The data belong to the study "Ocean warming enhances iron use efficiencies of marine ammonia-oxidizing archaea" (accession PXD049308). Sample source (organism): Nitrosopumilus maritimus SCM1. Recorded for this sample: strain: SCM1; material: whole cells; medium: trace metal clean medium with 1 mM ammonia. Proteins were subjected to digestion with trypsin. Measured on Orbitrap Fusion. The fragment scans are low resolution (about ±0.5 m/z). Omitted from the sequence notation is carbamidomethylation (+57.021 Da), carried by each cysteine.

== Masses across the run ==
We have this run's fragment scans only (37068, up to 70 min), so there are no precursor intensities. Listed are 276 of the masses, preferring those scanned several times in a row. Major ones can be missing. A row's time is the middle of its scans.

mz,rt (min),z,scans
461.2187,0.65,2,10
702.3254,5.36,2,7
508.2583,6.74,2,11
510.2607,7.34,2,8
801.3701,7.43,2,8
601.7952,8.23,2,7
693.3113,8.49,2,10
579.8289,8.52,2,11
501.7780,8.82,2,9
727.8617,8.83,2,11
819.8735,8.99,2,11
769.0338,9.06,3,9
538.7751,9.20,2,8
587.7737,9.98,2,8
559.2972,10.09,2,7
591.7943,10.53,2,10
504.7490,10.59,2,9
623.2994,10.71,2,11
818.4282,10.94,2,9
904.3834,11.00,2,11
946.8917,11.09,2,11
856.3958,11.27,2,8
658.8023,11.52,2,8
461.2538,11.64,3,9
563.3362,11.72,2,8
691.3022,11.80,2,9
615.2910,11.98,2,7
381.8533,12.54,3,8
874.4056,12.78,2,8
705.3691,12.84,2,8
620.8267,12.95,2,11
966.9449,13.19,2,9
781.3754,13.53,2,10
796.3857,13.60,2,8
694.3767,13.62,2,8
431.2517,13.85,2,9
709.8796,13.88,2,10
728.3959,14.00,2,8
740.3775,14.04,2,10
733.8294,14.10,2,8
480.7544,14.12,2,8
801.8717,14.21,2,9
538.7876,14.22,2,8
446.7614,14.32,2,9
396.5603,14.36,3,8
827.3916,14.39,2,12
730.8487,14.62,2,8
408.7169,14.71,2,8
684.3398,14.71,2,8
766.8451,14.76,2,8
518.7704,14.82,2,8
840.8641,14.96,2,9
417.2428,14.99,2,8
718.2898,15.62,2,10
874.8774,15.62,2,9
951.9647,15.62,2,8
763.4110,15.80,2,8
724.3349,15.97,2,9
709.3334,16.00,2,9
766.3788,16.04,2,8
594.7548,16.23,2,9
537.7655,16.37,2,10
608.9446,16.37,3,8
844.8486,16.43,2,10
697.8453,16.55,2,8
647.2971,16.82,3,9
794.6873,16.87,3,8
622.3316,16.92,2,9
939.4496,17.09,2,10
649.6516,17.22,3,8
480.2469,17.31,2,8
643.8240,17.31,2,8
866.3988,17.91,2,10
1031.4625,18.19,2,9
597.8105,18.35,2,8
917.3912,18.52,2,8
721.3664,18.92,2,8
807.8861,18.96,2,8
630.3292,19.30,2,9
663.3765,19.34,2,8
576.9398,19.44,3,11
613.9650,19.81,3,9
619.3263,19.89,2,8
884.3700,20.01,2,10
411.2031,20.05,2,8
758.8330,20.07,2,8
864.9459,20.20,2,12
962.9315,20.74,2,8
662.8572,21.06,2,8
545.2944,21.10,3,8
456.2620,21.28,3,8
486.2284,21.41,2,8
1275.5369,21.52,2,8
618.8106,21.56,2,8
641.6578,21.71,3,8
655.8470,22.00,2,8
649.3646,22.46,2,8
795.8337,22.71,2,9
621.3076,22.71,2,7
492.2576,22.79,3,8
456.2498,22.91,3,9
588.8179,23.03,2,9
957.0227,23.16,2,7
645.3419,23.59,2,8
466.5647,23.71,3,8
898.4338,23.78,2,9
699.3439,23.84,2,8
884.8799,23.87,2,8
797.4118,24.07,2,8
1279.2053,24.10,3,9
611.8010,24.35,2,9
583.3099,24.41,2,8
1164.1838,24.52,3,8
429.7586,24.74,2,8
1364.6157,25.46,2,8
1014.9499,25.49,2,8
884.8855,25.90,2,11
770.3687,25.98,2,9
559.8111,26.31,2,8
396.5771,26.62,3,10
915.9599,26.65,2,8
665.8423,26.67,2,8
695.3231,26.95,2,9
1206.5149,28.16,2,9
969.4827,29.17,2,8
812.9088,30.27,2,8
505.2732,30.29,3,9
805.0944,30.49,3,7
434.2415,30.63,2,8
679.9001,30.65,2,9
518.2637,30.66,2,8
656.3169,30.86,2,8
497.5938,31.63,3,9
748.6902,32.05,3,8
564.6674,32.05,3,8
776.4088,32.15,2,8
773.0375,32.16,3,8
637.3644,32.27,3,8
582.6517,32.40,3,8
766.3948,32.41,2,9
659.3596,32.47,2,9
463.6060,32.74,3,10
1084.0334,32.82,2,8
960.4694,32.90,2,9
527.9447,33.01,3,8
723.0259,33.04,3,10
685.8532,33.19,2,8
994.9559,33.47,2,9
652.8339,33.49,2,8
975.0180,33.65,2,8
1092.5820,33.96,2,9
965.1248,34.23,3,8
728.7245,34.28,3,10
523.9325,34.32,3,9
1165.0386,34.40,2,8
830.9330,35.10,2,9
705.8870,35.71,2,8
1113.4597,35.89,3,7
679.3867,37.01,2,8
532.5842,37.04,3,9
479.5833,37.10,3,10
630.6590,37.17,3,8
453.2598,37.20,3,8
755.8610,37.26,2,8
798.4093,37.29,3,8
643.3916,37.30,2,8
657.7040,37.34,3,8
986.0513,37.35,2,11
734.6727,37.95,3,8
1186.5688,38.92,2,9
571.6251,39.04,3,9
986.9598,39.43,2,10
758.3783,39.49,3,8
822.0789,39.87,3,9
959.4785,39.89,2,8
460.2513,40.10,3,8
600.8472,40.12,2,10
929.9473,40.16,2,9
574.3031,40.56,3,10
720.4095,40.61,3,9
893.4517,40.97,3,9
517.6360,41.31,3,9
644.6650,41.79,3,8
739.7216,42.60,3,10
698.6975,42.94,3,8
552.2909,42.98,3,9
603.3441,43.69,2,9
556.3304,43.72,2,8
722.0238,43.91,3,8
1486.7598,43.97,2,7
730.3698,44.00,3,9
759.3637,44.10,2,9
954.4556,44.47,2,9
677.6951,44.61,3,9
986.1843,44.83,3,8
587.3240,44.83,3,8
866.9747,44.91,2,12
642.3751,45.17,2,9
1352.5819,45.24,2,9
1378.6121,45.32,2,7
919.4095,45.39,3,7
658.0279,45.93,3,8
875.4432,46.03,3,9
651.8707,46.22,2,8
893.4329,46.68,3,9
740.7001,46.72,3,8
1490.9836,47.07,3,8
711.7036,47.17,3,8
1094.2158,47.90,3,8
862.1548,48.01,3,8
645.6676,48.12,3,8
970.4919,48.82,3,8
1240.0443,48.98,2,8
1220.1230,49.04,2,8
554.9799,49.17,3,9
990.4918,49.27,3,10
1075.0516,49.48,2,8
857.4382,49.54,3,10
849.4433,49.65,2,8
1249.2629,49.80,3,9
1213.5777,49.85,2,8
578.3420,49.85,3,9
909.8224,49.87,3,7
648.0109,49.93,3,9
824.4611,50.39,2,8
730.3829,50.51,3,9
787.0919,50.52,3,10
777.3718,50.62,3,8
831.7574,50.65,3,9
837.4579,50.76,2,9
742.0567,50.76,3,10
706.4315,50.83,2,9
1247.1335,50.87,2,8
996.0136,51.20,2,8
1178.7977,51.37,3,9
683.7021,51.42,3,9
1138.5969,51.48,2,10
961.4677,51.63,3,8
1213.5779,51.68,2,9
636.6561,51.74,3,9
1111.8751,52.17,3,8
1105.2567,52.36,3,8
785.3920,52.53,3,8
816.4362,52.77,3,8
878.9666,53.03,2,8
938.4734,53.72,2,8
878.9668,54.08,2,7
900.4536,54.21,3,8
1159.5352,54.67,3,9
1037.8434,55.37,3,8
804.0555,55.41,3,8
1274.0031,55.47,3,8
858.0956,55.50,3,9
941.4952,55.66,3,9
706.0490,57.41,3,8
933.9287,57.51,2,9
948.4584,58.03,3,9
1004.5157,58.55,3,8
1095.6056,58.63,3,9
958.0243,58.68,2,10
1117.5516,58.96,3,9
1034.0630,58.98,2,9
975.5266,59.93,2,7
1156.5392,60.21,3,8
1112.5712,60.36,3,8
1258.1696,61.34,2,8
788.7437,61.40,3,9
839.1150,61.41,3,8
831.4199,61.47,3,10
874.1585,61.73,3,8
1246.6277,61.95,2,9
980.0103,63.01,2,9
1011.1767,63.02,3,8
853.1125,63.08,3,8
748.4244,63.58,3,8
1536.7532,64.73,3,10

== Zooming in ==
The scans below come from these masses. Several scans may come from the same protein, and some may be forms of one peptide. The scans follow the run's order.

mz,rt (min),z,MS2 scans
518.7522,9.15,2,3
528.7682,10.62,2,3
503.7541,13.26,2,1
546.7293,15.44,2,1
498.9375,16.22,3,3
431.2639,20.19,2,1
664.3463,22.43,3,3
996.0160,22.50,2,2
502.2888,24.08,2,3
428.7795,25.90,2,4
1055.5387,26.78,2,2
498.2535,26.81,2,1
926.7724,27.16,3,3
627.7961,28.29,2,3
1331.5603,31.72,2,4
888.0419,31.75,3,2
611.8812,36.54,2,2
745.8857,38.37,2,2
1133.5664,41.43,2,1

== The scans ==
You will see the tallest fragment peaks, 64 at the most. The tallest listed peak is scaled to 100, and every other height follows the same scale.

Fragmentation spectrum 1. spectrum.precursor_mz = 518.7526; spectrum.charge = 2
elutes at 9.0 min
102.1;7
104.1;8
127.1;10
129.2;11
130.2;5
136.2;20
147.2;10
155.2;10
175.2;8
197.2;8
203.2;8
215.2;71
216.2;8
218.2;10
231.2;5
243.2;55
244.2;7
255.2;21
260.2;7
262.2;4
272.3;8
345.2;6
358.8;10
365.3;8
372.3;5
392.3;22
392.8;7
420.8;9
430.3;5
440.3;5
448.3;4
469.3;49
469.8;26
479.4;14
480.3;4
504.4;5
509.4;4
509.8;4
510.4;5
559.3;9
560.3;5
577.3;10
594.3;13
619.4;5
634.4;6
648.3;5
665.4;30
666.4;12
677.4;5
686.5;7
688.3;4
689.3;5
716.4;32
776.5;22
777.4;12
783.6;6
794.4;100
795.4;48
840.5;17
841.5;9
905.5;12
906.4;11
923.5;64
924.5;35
Peaks accounted for:
147.2 y1 +K
218.2 y2 +A
365.3 y3 +F
479.4 y4 +N
594.3 y5 +D
665.4 y6 +A
794.4 y7 +E
923.5 y8 +E
243.2 b2 +IE
372.3 b3 +E
129.2 y1-18
577.3 y5-17
648.3 y6-17
776.5 y7-18
905.5 y8-18
215.2 a2
509.8 p-18^2
480.3 y4+i
666.4 y6+i
795.4 y7+i
924.5 y8+i
Peptide: IEEADNFAK (0.99)

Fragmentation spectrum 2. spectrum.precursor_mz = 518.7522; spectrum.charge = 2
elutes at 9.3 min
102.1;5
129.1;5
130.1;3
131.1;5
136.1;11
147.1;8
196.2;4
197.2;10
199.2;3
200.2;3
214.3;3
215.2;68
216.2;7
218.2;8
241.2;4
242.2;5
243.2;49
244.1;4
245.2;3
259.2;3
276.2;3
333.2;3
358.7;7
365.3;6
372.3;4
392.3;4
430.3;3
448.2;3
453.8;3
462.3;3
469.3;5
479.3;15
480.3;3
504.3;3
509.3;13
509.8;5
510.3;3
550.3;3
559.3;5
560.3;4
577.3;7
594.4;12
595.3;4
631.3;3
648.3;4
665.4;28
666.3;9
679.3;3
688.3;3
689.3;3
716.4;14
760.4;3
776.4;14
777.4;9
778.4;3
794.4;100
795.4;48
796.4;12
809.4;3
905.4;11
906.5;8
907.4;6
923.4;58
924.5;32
The same precursor as scan 1 and at about the same time. The peaks in common include scan 1's y1, y2, y3, y4, y5, y6, y7 and y8.
Peaks accounted for:
147.1 y1 +K
218.2 y2 +A
365.3 y3 +F
479.3 y4 +N
594.4 y5 +D
665.4 y6 +A
333.2 y6^2
794.4 y7 +E
923.4 y8 +E
243.2 b2 +IE
372.3 b3 +E
129.1 y1-18
577.3 y5-17
648.3 y6-17
776.4 y7-18
905.4 y8-18
215.2 a2
509.8 p-18^2
480.3 y4+i
595.3 y5+i
666.3 y6+i
795.4 y7+i
924.5 y8+i
Peptide: IEEADNFAK (0.99)

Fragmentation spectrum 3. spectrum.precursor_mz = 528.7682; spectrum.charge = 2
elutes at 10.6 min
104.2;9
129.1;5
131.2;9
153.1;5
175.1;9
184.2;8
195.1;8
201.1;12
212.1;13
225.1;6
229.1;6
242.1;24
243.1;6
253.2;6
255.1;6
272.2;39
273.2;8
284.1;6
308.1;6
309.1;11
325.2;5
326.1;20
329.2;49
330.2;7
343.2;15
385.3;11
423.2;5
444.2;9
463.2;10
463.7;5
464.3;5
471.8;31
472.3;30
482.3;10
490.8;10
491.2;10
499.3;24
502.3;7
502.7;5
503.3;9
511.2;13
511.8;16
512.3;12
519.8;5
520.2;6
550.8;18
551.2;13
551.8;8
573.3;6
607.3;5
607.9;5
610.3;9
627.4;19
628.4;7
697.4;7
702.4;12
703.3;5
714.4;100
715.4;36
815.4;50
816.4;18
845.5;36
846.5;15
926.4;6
Peaks accounted for:
175.1 y1 +R
272.2 y2 +P
385.3 y3 +L
499.3 y4 +N
627.4 y5 +Q
714.4 y6 +S
845.5 y7 +M
423.2 y7^2
471.8 y8^2 +P
212.1 b2 +NP
343.2 b3 +M
255.1 y2-17
482.3 y4-17
610.3 y5-17
697.4 y6-17
195.1 b2-17
325.2 b3-18
326.1 b3-17
184.2 a2
519.8 p-18^2
104.2 Imm-M
628.4 y5+i
715.4 y6+i
846.5 y7+i
Peptide: NPMSQNLPR (0.99)

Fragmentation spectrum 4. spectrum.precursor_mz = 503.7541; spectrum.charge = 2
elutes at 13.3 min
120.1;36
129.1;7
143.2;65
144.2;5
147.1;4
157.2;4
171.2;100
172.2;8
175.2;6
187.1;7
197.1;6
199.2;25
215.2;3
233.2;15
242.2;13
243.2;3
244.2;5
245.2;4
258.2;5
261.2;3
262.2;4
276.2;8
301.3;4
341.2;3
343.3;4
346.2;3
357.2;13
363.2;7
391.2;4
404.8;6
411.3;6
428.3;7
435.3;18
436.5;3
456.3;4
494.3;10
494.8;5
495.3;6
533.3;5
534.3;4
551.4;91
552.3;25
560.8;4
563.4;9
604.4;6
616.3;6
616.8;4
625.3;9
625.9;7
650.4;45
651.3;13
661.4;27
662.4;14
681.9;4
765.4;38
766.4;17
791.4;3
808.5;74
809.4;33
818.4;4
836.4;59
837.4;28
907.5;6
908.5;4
Peaks accounted for:
175.2 y1 +R
262.2 y2 +S
363.2 y3 +T
494.3 y4 +M
551.4 y5 +G
276.2 y5^2
650.4 y6 +V
765.4 y7 +D
836.4 y8 +A
171.2 b2 +GL
242.2 b3 +A
357.2 b4 +D
456.3 b5 +V
157.2 y1-18
244.2 y2-18
346.2 y3-17
533.3 y5-18
818.4 y8-18
143.2 a2
428.3 a5
616.3 a7
494.8 p-18^2
552.3 y5+i
651.3 y6+i
766.4 y7+i
837.4 y8+i
Peptide: GLADVGMTSR (0.99)

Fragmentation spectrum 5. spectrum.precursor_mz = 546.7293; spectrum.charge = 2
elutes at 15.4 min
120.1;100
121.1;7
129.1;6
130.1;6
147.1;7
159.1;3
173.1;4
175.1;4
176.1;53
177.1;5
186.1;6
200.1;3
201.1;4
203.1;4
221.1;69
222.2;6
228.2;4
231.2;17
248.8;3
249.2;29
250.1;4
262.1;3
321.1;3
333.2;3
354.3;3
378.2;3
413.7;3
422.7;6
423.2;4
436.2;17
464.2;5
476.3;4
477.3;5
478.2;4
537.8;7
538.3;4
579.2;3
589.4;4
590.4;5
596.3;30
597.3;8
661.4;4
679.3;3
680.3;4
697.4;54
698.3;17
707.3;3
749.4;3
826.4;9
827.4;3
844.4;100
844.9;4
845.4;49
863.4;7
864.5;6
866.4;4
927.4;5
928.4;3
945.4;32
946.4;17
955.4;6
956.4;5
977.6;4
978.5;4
Peaks accounted for:
147.1 y1 +K
436.2 y3 +CE
596.3 y4 +C
697.4 y5 +T
844.4 y6 +F
422.7 y6^2
945.4 y7 +T
249.2 b2 +FT
946.4 b7
129.1 y1-18
579.2 y4-17
679.3 y5-18
680.3 y5-17
826.4 y6-18
927.4 y7-18
231.2 b2-18
378.2 b3-18
221.1 a2
537.8 p-18^2
597.3 y4+i
698.3 y5+i
Peptide: FTFTCCEK (0.99)

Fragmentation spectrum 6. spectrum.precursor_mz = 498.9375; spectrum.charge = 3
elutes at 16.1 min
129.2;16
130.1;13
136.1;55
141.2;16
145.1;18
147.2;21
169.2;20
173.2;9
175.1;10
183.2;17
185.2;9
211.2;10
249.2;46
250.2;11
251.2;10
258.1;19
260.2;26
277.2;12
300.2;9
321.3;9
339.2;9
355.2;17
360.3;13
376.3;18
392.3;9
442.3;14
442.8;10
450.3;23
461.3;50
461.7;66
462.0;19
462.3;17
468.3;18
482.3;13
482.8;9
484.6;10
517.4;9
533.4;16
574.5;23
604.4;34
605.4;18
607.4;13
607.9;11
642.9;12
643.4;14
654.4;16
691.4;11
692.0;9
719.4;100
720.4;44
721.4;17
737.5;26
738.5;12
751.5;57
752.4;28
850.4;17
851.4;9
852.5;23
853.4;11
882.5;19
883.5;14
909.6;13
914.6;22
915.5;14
Peaks accounted for:
147.2 y1 +K
517.4 y4 +QIE
654.4 y5 +H
751.5 y6 +P
376.3 y6^2
914.6 y7 +Y
607.4 y10^2 +GEI
642.9 y11^2 +A
691.4 y12^2 +P
461.7 y12^3
211.2 b2 +LP
339.2 b4 +AG
468.3 b5 +E
129.2 y1-18
321.3 b4-18
450.3 b5-18
183.2 a2
136.1 Imm-Y
752.4 y6+i
915.5 y7+i
Peptide: LPAGEIYPHQIEK (0.99)

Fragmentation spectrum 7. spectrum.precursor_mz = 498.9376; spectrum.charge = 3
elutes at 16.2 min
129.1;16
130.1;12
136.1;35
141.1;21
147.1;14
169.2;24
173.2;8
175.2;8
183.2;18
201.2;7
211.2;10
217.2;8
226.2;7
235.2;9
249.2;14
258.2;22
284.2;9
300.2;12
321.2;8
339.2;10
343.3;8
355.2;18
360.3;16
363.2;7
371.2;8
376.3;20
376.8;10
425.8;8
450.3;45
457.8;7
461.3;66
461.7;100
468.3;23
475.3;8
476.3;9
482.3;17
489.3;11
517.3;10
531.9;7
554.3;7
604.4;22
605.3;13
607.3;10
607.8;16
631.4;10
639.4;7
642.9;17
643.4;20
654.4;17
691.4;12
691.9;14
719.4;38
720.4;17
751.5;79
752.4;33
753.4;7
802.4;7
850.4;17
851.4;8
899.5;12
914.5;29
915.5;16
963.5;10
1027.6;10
Same precursor as scan 6 and at about the same time. The peaks in common include that scan's y5, y6, y6^2, y7, y10^2, y11^2, y12^2 and y12^3.
Peaks accounted for:
147.1 y1 +K
517.3 y4 +QIE
654.4 y5 +H
751.5 y6 +P
376.3 y6^2
914.5 y7 +Y
457.8 y7^2
1027.6 y8 +I
343.3 y8^3
607.3 y10^2 +GE
642.9 y11^2 +A
691.4 y12^2 +P
461.7 y12^3
211.2 b2 +LP
339.2 b4 +AG
468.3 b5 +E
129.1 y1-18
258.2 y2-18
371.2 y3-18
321.2 b4-18
450.3 b5-18
183.2 a2
136.1 Imm-Y
752.4 y6+i
915.5 y7+i
Peptide: LPAGEIYPHQIEK (0.99)

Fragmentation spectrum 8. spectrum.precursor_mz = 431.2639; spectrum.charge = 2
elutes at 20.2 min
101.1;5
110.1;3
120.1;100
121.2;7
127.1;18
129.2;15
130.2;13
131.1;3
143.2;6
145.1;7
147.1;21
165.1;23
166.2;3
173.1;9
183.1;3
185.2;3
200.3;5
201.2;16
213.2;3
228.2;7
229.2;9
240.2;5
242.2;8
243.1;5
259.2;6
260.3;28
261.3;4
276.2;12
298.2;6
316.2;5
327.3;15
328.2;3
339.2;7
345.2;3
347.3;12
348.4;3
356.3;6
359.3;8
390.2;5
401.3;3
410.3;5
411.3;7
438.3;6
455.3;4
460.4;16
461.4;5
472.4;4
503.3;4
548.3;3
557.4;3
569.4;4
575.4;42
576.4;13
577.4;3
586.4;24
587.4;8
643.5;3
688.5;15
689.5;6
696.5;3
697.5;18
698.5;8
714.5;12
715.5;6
Peaks accounted for:
147.1 y1 +K
260.3 y2 +L
359.3 y3 +V
472.4 y4 +L
586.4 y5 +N
714.5 y6 +Q
276.2 b2 +FQ
390.2 b3 +N
503.3 b4 +L
129.2 y1-18
569.4 y5-17
259.2 b2-17
697.5 b6-18 or y6-17
587.4 y5+i
Peptide: FQNLVLK (0.99)

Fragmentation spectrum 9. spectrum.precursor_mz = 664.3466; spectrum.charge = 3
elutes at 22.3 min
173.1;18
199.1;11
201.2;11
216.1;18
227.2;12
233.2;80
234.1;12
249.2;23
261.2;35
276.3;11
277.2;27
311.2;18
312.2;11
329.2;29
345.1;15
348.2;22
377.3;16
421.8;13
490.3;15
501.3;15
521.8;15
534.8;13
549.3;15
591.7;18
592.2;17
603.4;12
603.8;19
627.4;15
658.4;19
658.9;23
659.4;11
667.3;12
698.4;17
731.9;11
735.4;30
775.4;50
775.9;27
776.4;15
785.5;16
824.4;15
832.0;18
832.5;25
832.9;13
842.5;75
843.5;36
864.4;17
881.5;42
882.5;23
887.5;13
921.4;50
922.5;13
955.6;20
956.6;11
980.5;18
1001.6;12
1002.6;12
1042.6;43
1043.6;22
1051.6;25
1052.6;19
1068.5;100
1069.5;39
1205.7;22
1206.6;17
Peaks accounted for:
276.3 y2 +TR
377.3 y3 +T
490.3 y4 +I
627.4 y5 +H
698.4 y6 +A
785.5 y7 +S
842.5 y8 +G
421.8 y8^2
955.6 y9 +I
1042.6 y10 +S
521.8 y10^2
1205.7 y11 +Y
603.4 y11^2
667.3 y12^2 +Q
731.9 y13^2 +E
775.4 y14^2 +S
832.0 y15^2 +L
201.2 b2 +LS
329.2 b3 +Q
658.4 b6 +LSE
311.2 b3-18
173.1 a2
843.5 y8+i
956.6 y9+i
1043.6 y10+i
Peptide: LSQLSEQYSIGSAHITTR (0.99)

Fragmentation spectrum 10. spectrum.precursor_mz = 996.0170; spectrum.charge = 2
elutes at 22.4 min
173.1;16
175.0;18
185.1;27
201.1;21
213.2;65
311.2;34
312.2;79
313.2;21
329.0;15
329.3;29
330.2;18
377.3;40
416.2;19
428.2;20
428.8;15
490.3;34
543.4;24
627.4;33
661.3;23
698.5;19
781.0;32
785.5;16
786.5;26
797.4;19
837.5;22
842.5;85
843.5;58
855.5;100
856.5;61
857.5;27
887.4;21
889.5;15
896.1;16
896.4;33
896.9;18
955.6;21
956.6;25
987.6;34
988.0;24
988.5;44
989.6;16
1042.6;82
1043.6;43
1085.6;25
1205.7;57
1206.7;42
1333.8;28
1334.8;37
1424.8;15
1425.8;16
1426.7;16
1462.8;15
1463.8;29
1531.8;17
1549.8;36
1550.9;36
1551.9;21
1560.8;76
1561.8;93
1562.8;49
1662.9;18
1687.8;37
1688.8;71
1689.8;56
The same neutral mass as scan 9, in a different charge state and at about the same time. The peaks in common include that scan's y4, y5, y6, y7, y8, y9, y10 and y11.
Peaks accounted for:
175.0 y1 +R
377.3 y3 +TT
490.3 y4 +I
627.4 y5 +H
698.5 y6 +A
785.5 y7 +S
842.5 y8 +G
955.6 y9 +I
1042.6 y10 +S
1205.7 y11 +Y
1333.8 y12 +Q
1462.8 y13 +E
1549.8 y14 +S
1662.9 y15 +L
896.4 y16^2 +Q
201.1 b2 +LS
329.3 b3 +Q
786.5 b7
1531.8 y14-18
311.2 b3-18
312.2 b3-17
173.1 a2
843.5 y8+i
1043.6 y10+i
1550.9 y14+i
Peptide: LSQLSEQYSIGSAHITTR (0.99)

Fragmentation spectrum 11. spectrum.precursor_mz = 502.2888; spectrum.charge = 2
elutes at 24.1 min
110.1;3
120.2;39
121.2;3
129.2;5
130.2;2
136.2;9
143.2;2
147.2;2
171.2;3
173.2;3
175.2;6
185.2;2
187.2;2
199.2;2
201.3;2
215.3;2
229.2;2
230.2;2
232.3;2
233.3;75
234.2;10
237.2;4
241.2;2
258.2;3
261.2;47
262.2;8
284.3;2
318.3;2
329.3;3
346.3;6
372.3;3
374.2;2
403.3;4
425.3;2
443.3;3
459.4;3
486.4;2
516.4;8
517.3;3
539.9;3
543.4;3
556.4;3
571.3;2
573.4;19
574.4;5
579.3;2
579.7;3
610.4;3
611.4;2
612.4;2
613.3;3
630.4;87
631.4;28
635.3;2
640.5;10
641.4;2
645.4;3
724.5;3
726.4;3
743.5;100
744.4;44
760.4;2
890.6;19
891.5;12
Peaks accounted for:
175.2 y1 +R
459.4 y4 +LGN
516.4 y5 +G
573.4 y6 +G
630.4 y7 +G
743.5 y8 +L
372.3 y8^2
890.6 y9 +F
261.2 b2 +IF
374.2 b3 +L
329.3 y3-17
556.4 y6-17
613.3 y7-17
726.4 y8-17
640.5 b7-18
233.3 a2
403.3 a4
120.2 Imm-F
517.3 y5+i
574.4 y6+i
631.4 y7+i
641.4 b7-18+i
744.4 y8+i
891.5 y9+i
Peptide: IFLGGGLGNR (0.99)

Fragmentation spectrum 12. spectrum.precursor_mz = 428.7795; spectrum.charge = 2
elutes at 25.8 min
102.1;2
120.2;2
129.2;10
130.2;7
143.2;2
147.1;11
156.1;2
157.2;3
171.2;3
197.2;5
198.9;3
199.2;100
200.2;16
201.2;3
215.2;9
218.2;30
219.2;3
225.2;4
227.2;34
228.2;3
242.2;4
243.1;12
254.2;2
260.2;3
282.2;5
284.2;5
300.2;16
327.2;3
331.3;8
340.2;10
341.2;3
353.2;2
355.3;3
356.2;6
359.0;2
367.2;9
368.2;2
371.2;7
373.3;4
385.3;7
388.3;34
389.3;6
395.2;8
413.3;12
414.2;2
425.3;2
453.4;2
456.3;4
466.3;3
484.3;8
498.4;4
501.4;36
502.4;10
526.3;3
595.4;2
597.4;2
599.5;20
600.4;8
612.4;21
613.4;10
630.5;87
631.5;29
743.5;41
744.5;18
Peaks accounted for:
147.1 y1 +K
218.2 y2 +A
331.3 y3 +L
388.3 y4 +G
501.4 y5 +I
630.5 y6 +E
743.5 y7 +L
227.2 b2 +LL
356.2 b3 +E
526.3 b5 +IG
129.2 y1-18
484.3 y5-17
612.4 y6-18
199.2 a2
498.4 a5
389.3 y4+i
502.4 y5+i
613.4 y6-18+i
631.5 y6+i
744.5 y7+i
Peptide: LLEIGLAK (0.99)

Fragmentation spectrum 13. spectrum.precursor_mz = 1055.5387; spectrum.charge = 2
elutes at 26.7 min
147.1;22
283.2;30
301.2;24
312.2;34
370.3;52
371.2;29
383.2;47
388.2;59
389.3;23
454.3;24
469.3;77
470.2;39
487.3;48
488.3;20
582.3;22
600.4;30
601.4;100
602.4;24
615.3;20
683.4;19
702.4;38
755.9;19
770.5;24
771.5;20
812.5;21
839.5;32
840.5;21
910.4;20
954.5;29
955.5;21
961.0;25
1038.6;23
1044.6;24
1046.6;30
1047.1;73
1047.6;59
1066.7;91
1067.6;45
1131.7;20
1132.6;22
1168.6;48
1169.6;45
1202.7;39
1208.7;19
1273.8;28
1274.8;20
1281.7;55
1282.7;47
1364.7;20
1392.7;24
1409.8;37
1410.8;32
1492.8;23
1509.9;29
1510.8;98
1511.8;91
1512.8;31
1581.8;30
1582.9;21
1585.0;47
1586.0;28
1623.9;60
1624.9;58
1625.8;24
Peaks accounted for:
147.1 y1 +K
389.3 y3 +EI
601.4 y5 +PD
702.4 y6 +T
839.5 y7 +H
954.5 y8 +D
1168.6 y10 +DV
1281.7 y11 +L
1409.8 y12 +Q
1510.8 y13 +T
1623.9 y14 +I
301.2 b3 +ATQ
388.2 b4 +S
487.3 b5 +V
600.4 b6 +I
1509.9 b14
1392.7 y12-17
283.2 b3-18
370.3 b4-18
469.3 b5-18
582.3 b6-18
683.4 b7-18
812.5 b8-17
1492.8 b14-17 or y13-18
1046.6 p-18^2
488.3 b5+i
602.4 y5+i
840.5 y7+i
955.5 y8+i
1282.7 y11+i
1410.8 y12+i
1511.8 y13+i
1624.9 y14+i
Peptide: ATQSVITQLDVDHTPDEIK (0.99)

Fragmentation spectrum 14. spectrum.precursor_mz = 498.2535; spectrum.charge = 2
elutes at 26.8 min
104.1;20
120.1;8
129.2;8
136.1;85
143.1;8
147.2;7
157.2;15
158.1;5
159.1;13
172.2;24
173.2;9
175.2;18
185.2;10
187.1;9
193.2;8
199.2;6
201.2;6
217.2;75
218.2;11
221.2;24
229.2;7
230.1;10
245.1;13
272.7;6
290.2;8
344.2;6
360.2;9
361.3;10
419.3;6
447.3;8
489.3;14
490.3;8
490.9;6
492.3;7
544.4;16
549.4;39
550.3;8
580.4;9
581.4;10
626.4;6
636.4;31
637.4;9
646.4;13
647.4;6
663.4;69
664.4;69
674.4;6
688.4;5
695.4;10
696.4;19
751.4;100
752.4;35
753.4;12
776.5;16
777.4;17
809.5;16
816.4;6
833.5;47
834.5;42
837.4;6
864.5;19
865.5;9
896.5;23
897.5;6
Peaks accounted for:
175.2 y1 +R
636.4 y5
751.4 y6 +D
864.5 y7 +I
245.1 b2 +MI
360.2 b3 +D
157.2 y1-18
217.2 a2
120.1 Imm-F
637.4 y5+i
752.4 y6+i
865.5 y7+i
Peptide: MIDFNISR (0.99)

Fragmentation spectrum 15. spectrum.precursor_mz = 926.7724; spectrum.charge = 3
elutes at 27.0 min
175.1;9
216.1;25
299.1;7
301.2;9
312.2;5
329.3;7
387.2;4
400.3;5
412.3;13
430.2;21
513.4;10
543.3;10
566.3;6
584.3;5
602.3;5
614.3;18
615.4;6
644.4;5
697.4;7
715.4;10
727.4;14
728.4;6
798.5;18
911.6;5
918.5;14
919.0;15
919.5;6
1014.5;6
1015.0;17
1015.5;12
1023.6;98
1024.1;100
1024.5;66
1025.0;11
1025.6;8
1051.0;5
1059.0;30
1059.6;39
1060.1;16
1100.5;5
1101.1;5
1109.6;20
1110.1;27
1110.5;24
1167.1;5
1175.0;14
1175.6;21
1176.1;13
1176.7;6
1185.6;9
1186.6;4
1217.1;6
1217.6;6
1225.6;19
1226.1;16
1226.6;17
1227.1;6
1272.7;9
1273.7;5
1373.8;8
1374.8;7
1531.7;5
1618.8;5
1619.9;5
Peaks accounted for:
175.1 y1 +R
312.2 y2 +H
513.4 y4 +NS
614.3 y5 +T
727.4 y6 +L
798.5 y7 +A
911.6 y8 +L
1185.6 y10 +CN
1272.7 y11 +S
1373.8 y12 +T
1531.7 y14 +GT
1618.8 y15 +S
918.5 y17^2 +GC
1023.6 y19^2 +PI
1059.0 y20^2 +A
1109.6 y21^2 +T
1175.0 y22^2 +M
1225.6 y23^2 +T
216.1 b3 +SGA
329.3 b4 +L
430.2 b5 +T
1014.5 y19-18^2
1100.5 y21-18^2
412.3 b5-18
543.3 b6-18
715.4 b8-18
301.2 a4
728.4 y6+i
1186.6 y10+i
1273.7 y11+i
1374.8 y12+i
1619.9 y15+i
Peptide: SGALTMTAPIGCSGTTSCNLALTNSHR (0.99)

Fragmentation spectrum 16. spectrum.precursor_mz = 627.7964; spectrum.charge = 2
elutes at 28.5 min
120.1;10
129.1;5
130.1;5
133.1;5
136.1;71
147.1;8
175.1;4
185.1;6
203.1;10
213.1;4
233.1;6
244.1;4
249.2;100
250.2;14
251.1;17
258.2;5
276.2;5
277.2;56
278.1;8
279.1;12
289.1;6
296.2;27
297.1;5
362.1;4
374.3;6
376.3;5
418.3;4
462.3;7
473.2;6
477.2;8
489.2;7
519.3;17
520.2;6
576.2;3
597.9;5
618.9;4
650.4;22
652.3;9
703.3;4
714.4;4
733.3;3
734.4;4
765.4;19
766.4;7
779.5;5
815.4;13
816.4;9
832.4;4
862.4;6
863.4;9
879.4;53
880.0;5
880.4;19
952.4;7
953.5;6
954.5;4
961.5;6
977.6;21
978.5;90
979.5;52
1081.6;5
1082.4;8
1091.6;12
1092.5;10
Peaks accounted for:
147.1 y1 +K
276.2 y2 +E
519.3 y4 +GW
650.4 y5 +M
765.4 y6 +D
879.4 y7 +N
978.5 y8 +V
1091.6 y9 +L
277.2 b2 +YL
376.3 b3 +V
129.1 y1-18
130.1 y1-17
258.2 y2-18
862.4 y7-17
249.2 a2
618.9 p-18^2
520.2 y4+i
766.4 y6+i
1092.5 y9+i
Peptide: YLVNDMGWEK (0.99)

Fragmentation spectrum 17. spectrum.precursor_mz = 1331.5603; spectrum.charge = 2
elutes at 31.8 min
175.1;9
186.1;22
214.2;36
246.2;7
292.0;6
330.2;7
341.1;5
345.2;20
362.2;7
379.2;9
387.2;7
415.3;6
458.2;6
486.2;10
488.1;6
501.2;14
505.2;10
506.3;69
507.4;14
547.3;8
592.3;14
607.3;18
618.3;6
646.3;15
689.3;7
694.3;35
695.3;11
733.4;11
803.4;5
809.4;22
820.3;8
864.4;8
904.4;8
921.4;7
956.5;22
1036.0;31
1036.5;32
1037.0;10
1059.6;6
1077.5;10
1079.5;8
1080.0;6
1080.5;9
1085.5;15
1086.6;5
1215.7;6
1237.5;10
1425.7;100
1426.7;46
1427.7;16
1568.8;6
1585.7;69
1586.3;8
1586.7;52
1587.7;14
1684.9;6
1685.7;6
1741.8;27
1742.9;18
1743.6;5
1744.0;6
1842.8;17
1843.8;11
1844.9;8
Peaks accounted for:
175.1 y1 +R
246.2 y2 +A
506.3 y4 +PY
607.3 y5 +T
694.3 y6 +S
809.4 y7 +D
956.5 y8 +F
1085.5 y9 +E
1425.7 y12 +PNE
1585.7 y13 +C
1684.9 y14 +V
1741.8 y15 +G
1842.8 y16 +T
1036.0 y18^2 +PM
1079.5 y19^2 +S
214.2 b2 +NV
345.2 b3 +M
505.2 b4 +C
592.3 b5 +S
689.3 b6 +P
820.3 b7 +M
921.4 b8 +T
1077.5 b10 +GV
1237.5 b11 +C
1568.8 y13-17
488.1 b4-17
803.4 b7-17
904.4 b8-17
1059.6 b10-18
186.1 a2
507.4 y4+i
695.3 y6+i
1086.6 y9+i
1426.7 y12+i
1685.7 y14+i
1742.9 y15+i
1843.8 y16+i
Peptide: NVMCSPMTGVCPNEEFDSTPYAR (0.99)

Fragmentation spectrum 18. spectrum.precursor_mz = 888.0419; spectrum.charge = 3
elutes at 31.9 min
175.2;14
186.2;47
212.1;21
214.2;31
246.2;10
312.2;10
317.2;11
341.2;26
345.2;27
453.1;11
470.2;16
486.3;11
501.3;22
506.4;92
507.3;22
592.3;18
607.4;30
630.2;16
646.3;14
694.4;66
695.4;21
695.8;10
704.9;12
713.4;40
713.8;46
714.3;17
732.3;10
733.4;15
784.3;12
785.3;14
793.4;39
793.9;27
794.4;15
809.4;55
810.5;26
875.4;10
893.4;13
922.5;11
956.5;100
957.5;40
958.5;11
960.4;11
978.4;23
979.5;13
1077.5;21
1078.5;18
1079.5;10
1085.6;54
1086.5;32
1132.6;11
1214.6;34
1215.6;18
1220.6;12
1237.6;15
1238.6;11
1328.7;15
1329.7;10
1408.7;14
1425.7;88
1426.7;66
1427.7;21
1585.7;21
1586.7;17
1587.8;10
The same neutral mass as scan 17, in a different charge state and at about the same time. Shared peaks include that scan's y4, y5, y6, y7, y8, y9, y12 and y13.
Peaks accounted for:
175.2 y1 +R
246.2 y2 +A
506.4 y4 +PY
607.4 y5 +T
694.4 y6 +S
809.4 y7 +D
956.5 y8 +F
1085.6 y9 +E
1214.6 y10 +E
1328.7 y11 +N
1425.7 y12 +P
713.4 y12^2
1585.7 y13 +C
793.4 y13^2
214.2 b2 +NV
345.2 b3 +M
592.3 b5 +CS
978.4 b9
1077.5 b10 +V
1237.6 b11 +C
960.4 b9-18
1220.6 b11-17
186.2 a2
317.2 a3
893.4 a8
507.3 y4+i
695.4 y6+i
810.5 y7+i
957.5 y8+i
979.5 b9+i
1086.5 y9+i
1215.6 y10+i
1238.6 b11+i
1329.7 y11+i
1426.7 y12+i
1586.7 y13+i
Peptide: NVMCSPMTGVCPNEEFDSTPYAR (0.99)

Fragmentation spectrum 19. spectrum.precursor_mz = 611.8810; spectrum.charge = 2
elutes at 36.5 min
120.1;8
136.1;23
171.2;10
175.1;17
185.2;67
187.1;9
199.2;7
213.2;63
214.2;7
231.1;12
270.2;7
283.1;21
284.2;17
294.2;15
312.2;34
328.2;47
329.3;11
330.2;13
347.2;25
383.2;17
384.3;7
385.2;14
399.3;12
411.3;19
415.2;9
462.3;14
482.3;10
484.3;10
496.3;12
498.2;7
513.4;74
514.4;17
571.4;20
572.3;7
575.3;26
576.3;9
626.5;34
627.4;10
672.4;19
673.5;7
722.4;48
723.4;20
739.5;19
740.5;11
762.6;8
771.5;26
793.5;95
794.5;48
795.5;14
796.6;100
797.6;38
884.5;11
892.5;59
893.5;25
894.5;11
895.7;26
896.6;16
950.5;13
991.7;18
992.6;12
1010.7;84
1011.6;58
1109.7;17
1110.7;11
Peaks accounted for:
175.1 y1 +R
513.4 y4 +PQI
626.5 y5 +I
739.5 y6 +L
796.6 y7 +G
895.7 y8 +V
1010.7 y9 +D
1109.7 y10 +V
213.2 b2 +IV
328.2 b3 +D
484.3 b5 +VG
270.2 y2-18
496.3 y4-17
185.2 a2
514.4 y4+i
627.4 y5+i
740.5 y6+i
797.6 y7+i
896.6 y8+i
1011.6 y9+i
1110.7 y10+i
Peptide: IVDVGLIPQIR (0.99)

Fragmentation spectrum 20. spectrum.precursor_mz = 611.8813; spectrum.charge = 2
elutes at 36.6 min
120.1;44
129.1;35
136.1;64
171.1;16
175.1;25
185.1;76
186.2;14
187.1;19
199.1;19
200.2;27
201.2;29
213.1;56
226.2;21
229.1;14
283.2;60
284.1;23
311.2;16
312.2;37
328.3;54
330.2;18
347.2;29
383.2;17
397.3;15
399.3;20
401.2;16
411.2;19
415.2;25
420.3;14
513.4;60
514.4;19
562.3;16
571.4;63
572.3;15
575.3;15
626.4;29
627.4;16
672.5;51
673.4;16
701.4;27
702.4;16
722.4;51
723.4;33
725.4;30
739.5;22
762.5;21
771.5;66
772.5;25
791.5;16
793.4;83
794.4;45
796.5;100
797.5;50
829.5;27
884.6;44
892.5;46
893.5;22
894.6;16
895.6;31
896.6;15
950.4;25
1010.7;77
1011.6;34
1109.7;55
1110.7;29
Same precursor as scan 19 and at about the same time. Shared peaks include that scan's y1, y4, y5, y6, y7, y8, y9 and y10.
Peaks accounted for:
175.1 y1 +R
513.4 y4 +PQI
626.4 y5 +I
739.5 y6 +L
796.5 y7 +G
895.6 y8 +V
1010.7 y9 +D
1109.7 y10 +V
213.1 b2 +IV
328.3 b3 +D
185.1 a2
399.3 a4 or y3-17
514.4 y4+i
627.4 y5+i
797.5 y7+i
896.6 y8+i
1011.6 y9+i
1110.7 y10+i
Peptide: IVDVGLIPQIR (0.99)

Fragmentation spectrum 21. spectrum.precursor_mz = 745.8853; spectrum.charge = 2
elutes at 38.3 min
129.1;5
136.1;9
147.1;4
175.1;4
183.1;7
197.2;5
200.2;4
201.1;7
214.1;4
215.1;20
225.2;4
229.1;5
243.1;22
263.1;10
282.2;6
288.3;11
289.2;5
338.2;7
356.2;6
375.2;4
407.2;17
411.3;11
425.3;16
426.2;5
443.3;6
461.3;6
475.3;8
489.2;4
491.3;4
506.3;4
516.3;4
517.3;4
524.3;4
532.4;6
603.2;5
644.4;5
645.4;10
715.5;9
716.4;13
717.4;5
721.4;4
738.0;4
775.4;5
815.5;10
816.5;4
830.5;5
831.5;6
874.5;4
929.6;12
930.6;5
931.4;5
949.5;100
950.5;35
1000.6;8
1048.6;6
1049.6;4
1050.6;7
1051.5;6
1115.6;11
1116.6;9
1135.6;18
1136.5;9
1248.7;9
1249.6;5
Peaks accounted for:
147.1 y1 +K
461.3 y4 +NLS
721.4 y6 +ME
949.5 y8 +PM
475.3 y8^2
1048.6 y9 +V
1135.6 y10 +S
1248.7 y11 +I
243.1 b2 +EI
356.2 b3 +I
129.1 y1-18
225.2 b2-18
338.2 b3-18
425.3 b4-18
524.3 b5-18
215.1 a2
426.2 b4-18+i
950.5 y8+i
1049.6 y9+i
1136.5 y10+i
1249.6 y11+i
Peptide: EIISVPMMENLSK (0.99)

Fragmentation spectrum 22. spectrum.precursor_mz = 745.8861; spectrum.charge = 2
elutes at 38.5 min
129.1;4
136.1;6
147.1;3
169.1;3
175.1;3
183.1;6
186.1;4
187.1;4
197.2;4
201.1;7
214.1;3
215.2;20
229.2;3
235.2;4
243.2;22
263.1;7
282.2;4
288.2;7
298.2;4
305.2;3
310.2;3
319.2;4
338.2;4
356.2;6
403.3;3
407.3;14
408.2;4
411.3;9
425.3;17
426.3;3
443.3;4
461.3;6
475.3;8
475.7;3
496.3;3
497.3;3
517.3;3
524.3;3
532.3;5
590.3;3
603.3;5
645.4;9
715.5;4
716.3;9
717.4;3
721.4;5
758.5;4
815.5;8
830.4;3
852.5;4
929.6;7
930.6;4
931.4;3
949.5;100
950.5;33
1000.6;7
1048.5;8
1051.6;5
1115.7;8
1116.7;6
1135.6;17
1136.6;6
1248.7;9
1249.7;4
The same precursor as scan 21 and at about the same time. The peaks in common include scan 21's y1, y4, y6, y8, y8^2, y9, y10 and y11.
Peaks accounted for:
147.1 y1 +K
461.3 y4 +NLS
590.3 y5 +E
721.4 y6 +M
852.5 y7 +M
949.5 y8 +P
475.3 y8^2
1048.5 y9 +V
1135.6 y10 +S
1248.7 y11 +I
243.2 b2 +EI
356.2 b3 +I
129.1 y1-18
338.2 b3-18
425.3 b4-18
524.3 b5-18
215.2 a2
426.3 b4-18+i
950.5 y8+i
1136.6 y10+i
1249.7 y11+i
Peptide: EIISVPMMENLSK (0.99)

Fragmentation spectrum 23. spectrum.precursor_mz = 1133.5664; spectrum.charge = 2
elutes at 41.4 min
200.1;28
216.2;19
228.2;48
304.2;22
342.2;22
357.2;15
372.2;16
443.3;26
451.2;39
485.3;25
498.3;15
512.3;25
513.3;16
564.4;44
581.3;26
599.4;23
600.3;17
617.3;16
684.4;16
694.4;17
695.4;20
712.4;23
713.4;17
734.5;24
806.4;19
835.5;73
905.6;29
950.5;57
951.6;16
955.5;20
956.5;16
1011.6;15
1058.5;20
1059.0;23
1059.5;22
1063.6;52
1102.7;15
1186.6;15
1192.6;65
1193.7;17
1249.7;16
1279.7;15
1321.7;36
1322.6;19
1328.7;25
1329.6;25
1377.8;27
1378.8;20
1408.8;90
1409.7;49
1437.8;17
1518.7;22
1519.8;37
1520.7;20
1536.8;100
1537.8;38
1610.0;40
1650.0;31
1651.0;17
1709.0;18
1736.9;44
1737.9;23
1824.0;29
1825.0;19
Peaks accounted for:
304.2 y2 +ER
451.2 y3 +F
564.4 y4 +L
734.5 y6 +GL
835.5 y7 +T
950.5 y8 +D
1063.6 y9 +L
1192.6 y10 +E
1321.7 y11 +E
1408.8 y12 +S
1536.8 y13 +Q
1650.0 y14 +I
1736.9 y15 +S
1824.0 y16 +S
228.2 b2 +NL
342.2 b3 +N
443.3 b4 +T
617.3 b6 +SS
1518.7 y13-18
1519.8 y13-17
512.3 b5-18
599.4 b6-18
712.4 b7-18
1186.6 b11-17
200.1 a2
951.6 y8+i
1193.7 y10+i
1322.6 y11+i
1409.7 y12+i
1520.7 y13-17+i
1537.8 y13+i
1651.0 y14+i
1737.9 y15+i
1825.0 y16+i
Peptide: NLNTSSIQSEELDTGLLFER (0.99)

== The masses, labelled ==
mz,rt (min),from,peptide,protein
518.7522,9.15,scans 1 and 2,IEEADNFAK,Sulfite reductase (Ferredoxin) (A9A486)
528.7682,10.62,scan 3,NPMSQNLPR,Sulfite reductase (Ferredoxin) (A9A486)
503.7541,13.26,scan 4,GLADVGMTSR,Sulfite reductase (Ferredoxin) (A9A486)
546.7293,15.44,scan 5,FTFTCCEK,Sulfite reductase (Ferredoxin) (A9A486)
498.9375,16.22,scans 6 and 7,LPAGEIYPHQIEK,Sulfite reductase (Ferredoxin) (A9A486)
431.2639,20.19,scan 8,FQNLVLK,Sulfite reductase (Ferredoxin) (A9A486)
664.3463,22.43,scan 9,LSQLSEQYSIGSAHITTR,Sulfite reductase (Ferredoxin) (A9A486)
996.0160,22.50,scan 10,LSQLSEQYSIGSAHITTR,Sulfite reductase (Ferredoxin) (A9A486)
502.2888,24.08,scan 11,IFLGGGLGNR,Sulfite reductase (Ferredoxin) (A9A486)
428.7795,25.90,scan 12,LLEIGLAK,Sulfite reductase (Ferredoxin) (A9A486)
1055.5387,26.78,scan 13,ATQSVITQLDVDHTPDEIK,Sulfite reductase (Ferredoxin) (A9A486)
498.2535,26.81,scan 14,MIDFNISR,Signal transduction protein with CBS domains (A9A1T9)
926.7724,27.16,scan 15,SGALTMTAPIGCSGTTSCNLALTNSHR,Sulfite reductase (Ferredoxin) (A9A486)
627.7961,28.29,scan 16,YLVNDMGWEK,Sulfite reductase (Ferredoxin) (A9A486)
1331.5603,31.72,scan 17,NVMCSPMTGVCPNEEFDSTPYAR,Sulfite reductase (Ferredoxin) (A9A486)
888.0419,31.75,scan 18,NVMCSPMTGVCPNEEFDSTPYAR,Sulfite reductase (Ferredoxin) (A9A486)
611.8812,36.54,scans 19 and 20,IVDVGLIPQIR,Sulfite reductase (Ferredoxin) (A9A486)
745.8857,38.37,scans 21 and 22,EIISVPMMENLSK,Signal transduction protein with CBS domains (A9A1T9)
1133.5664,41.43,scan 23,NLNTSSIQSEELDTGLLFER,Signal transduction protein with CBS domains (A9A1T9)

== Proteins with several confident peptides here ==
- Scans 1, 2, 3, 4, 5, 6, 7, 8, 9, 10, 11, 12, 13, 15, 16, 17, 18, 19 and 20: 14 peptides of Sulfite reductase (Ferredoxin) (Nmar_0679, A9A486). These scans cover residues 23-31, 71-101, 120-129, 138-160, 169-177, 181-188, 194-204, 216-225, 268-284, 291-309 and 400-434 of its 602 residues.
- Scans 14, 21, 22 and 23: 3 peptides of Signal transduction protein with CBS domains (Nmar_0164, A9A1T9). These scans cover residues 153-160, 186-205 and 220-232 of its 274 residues.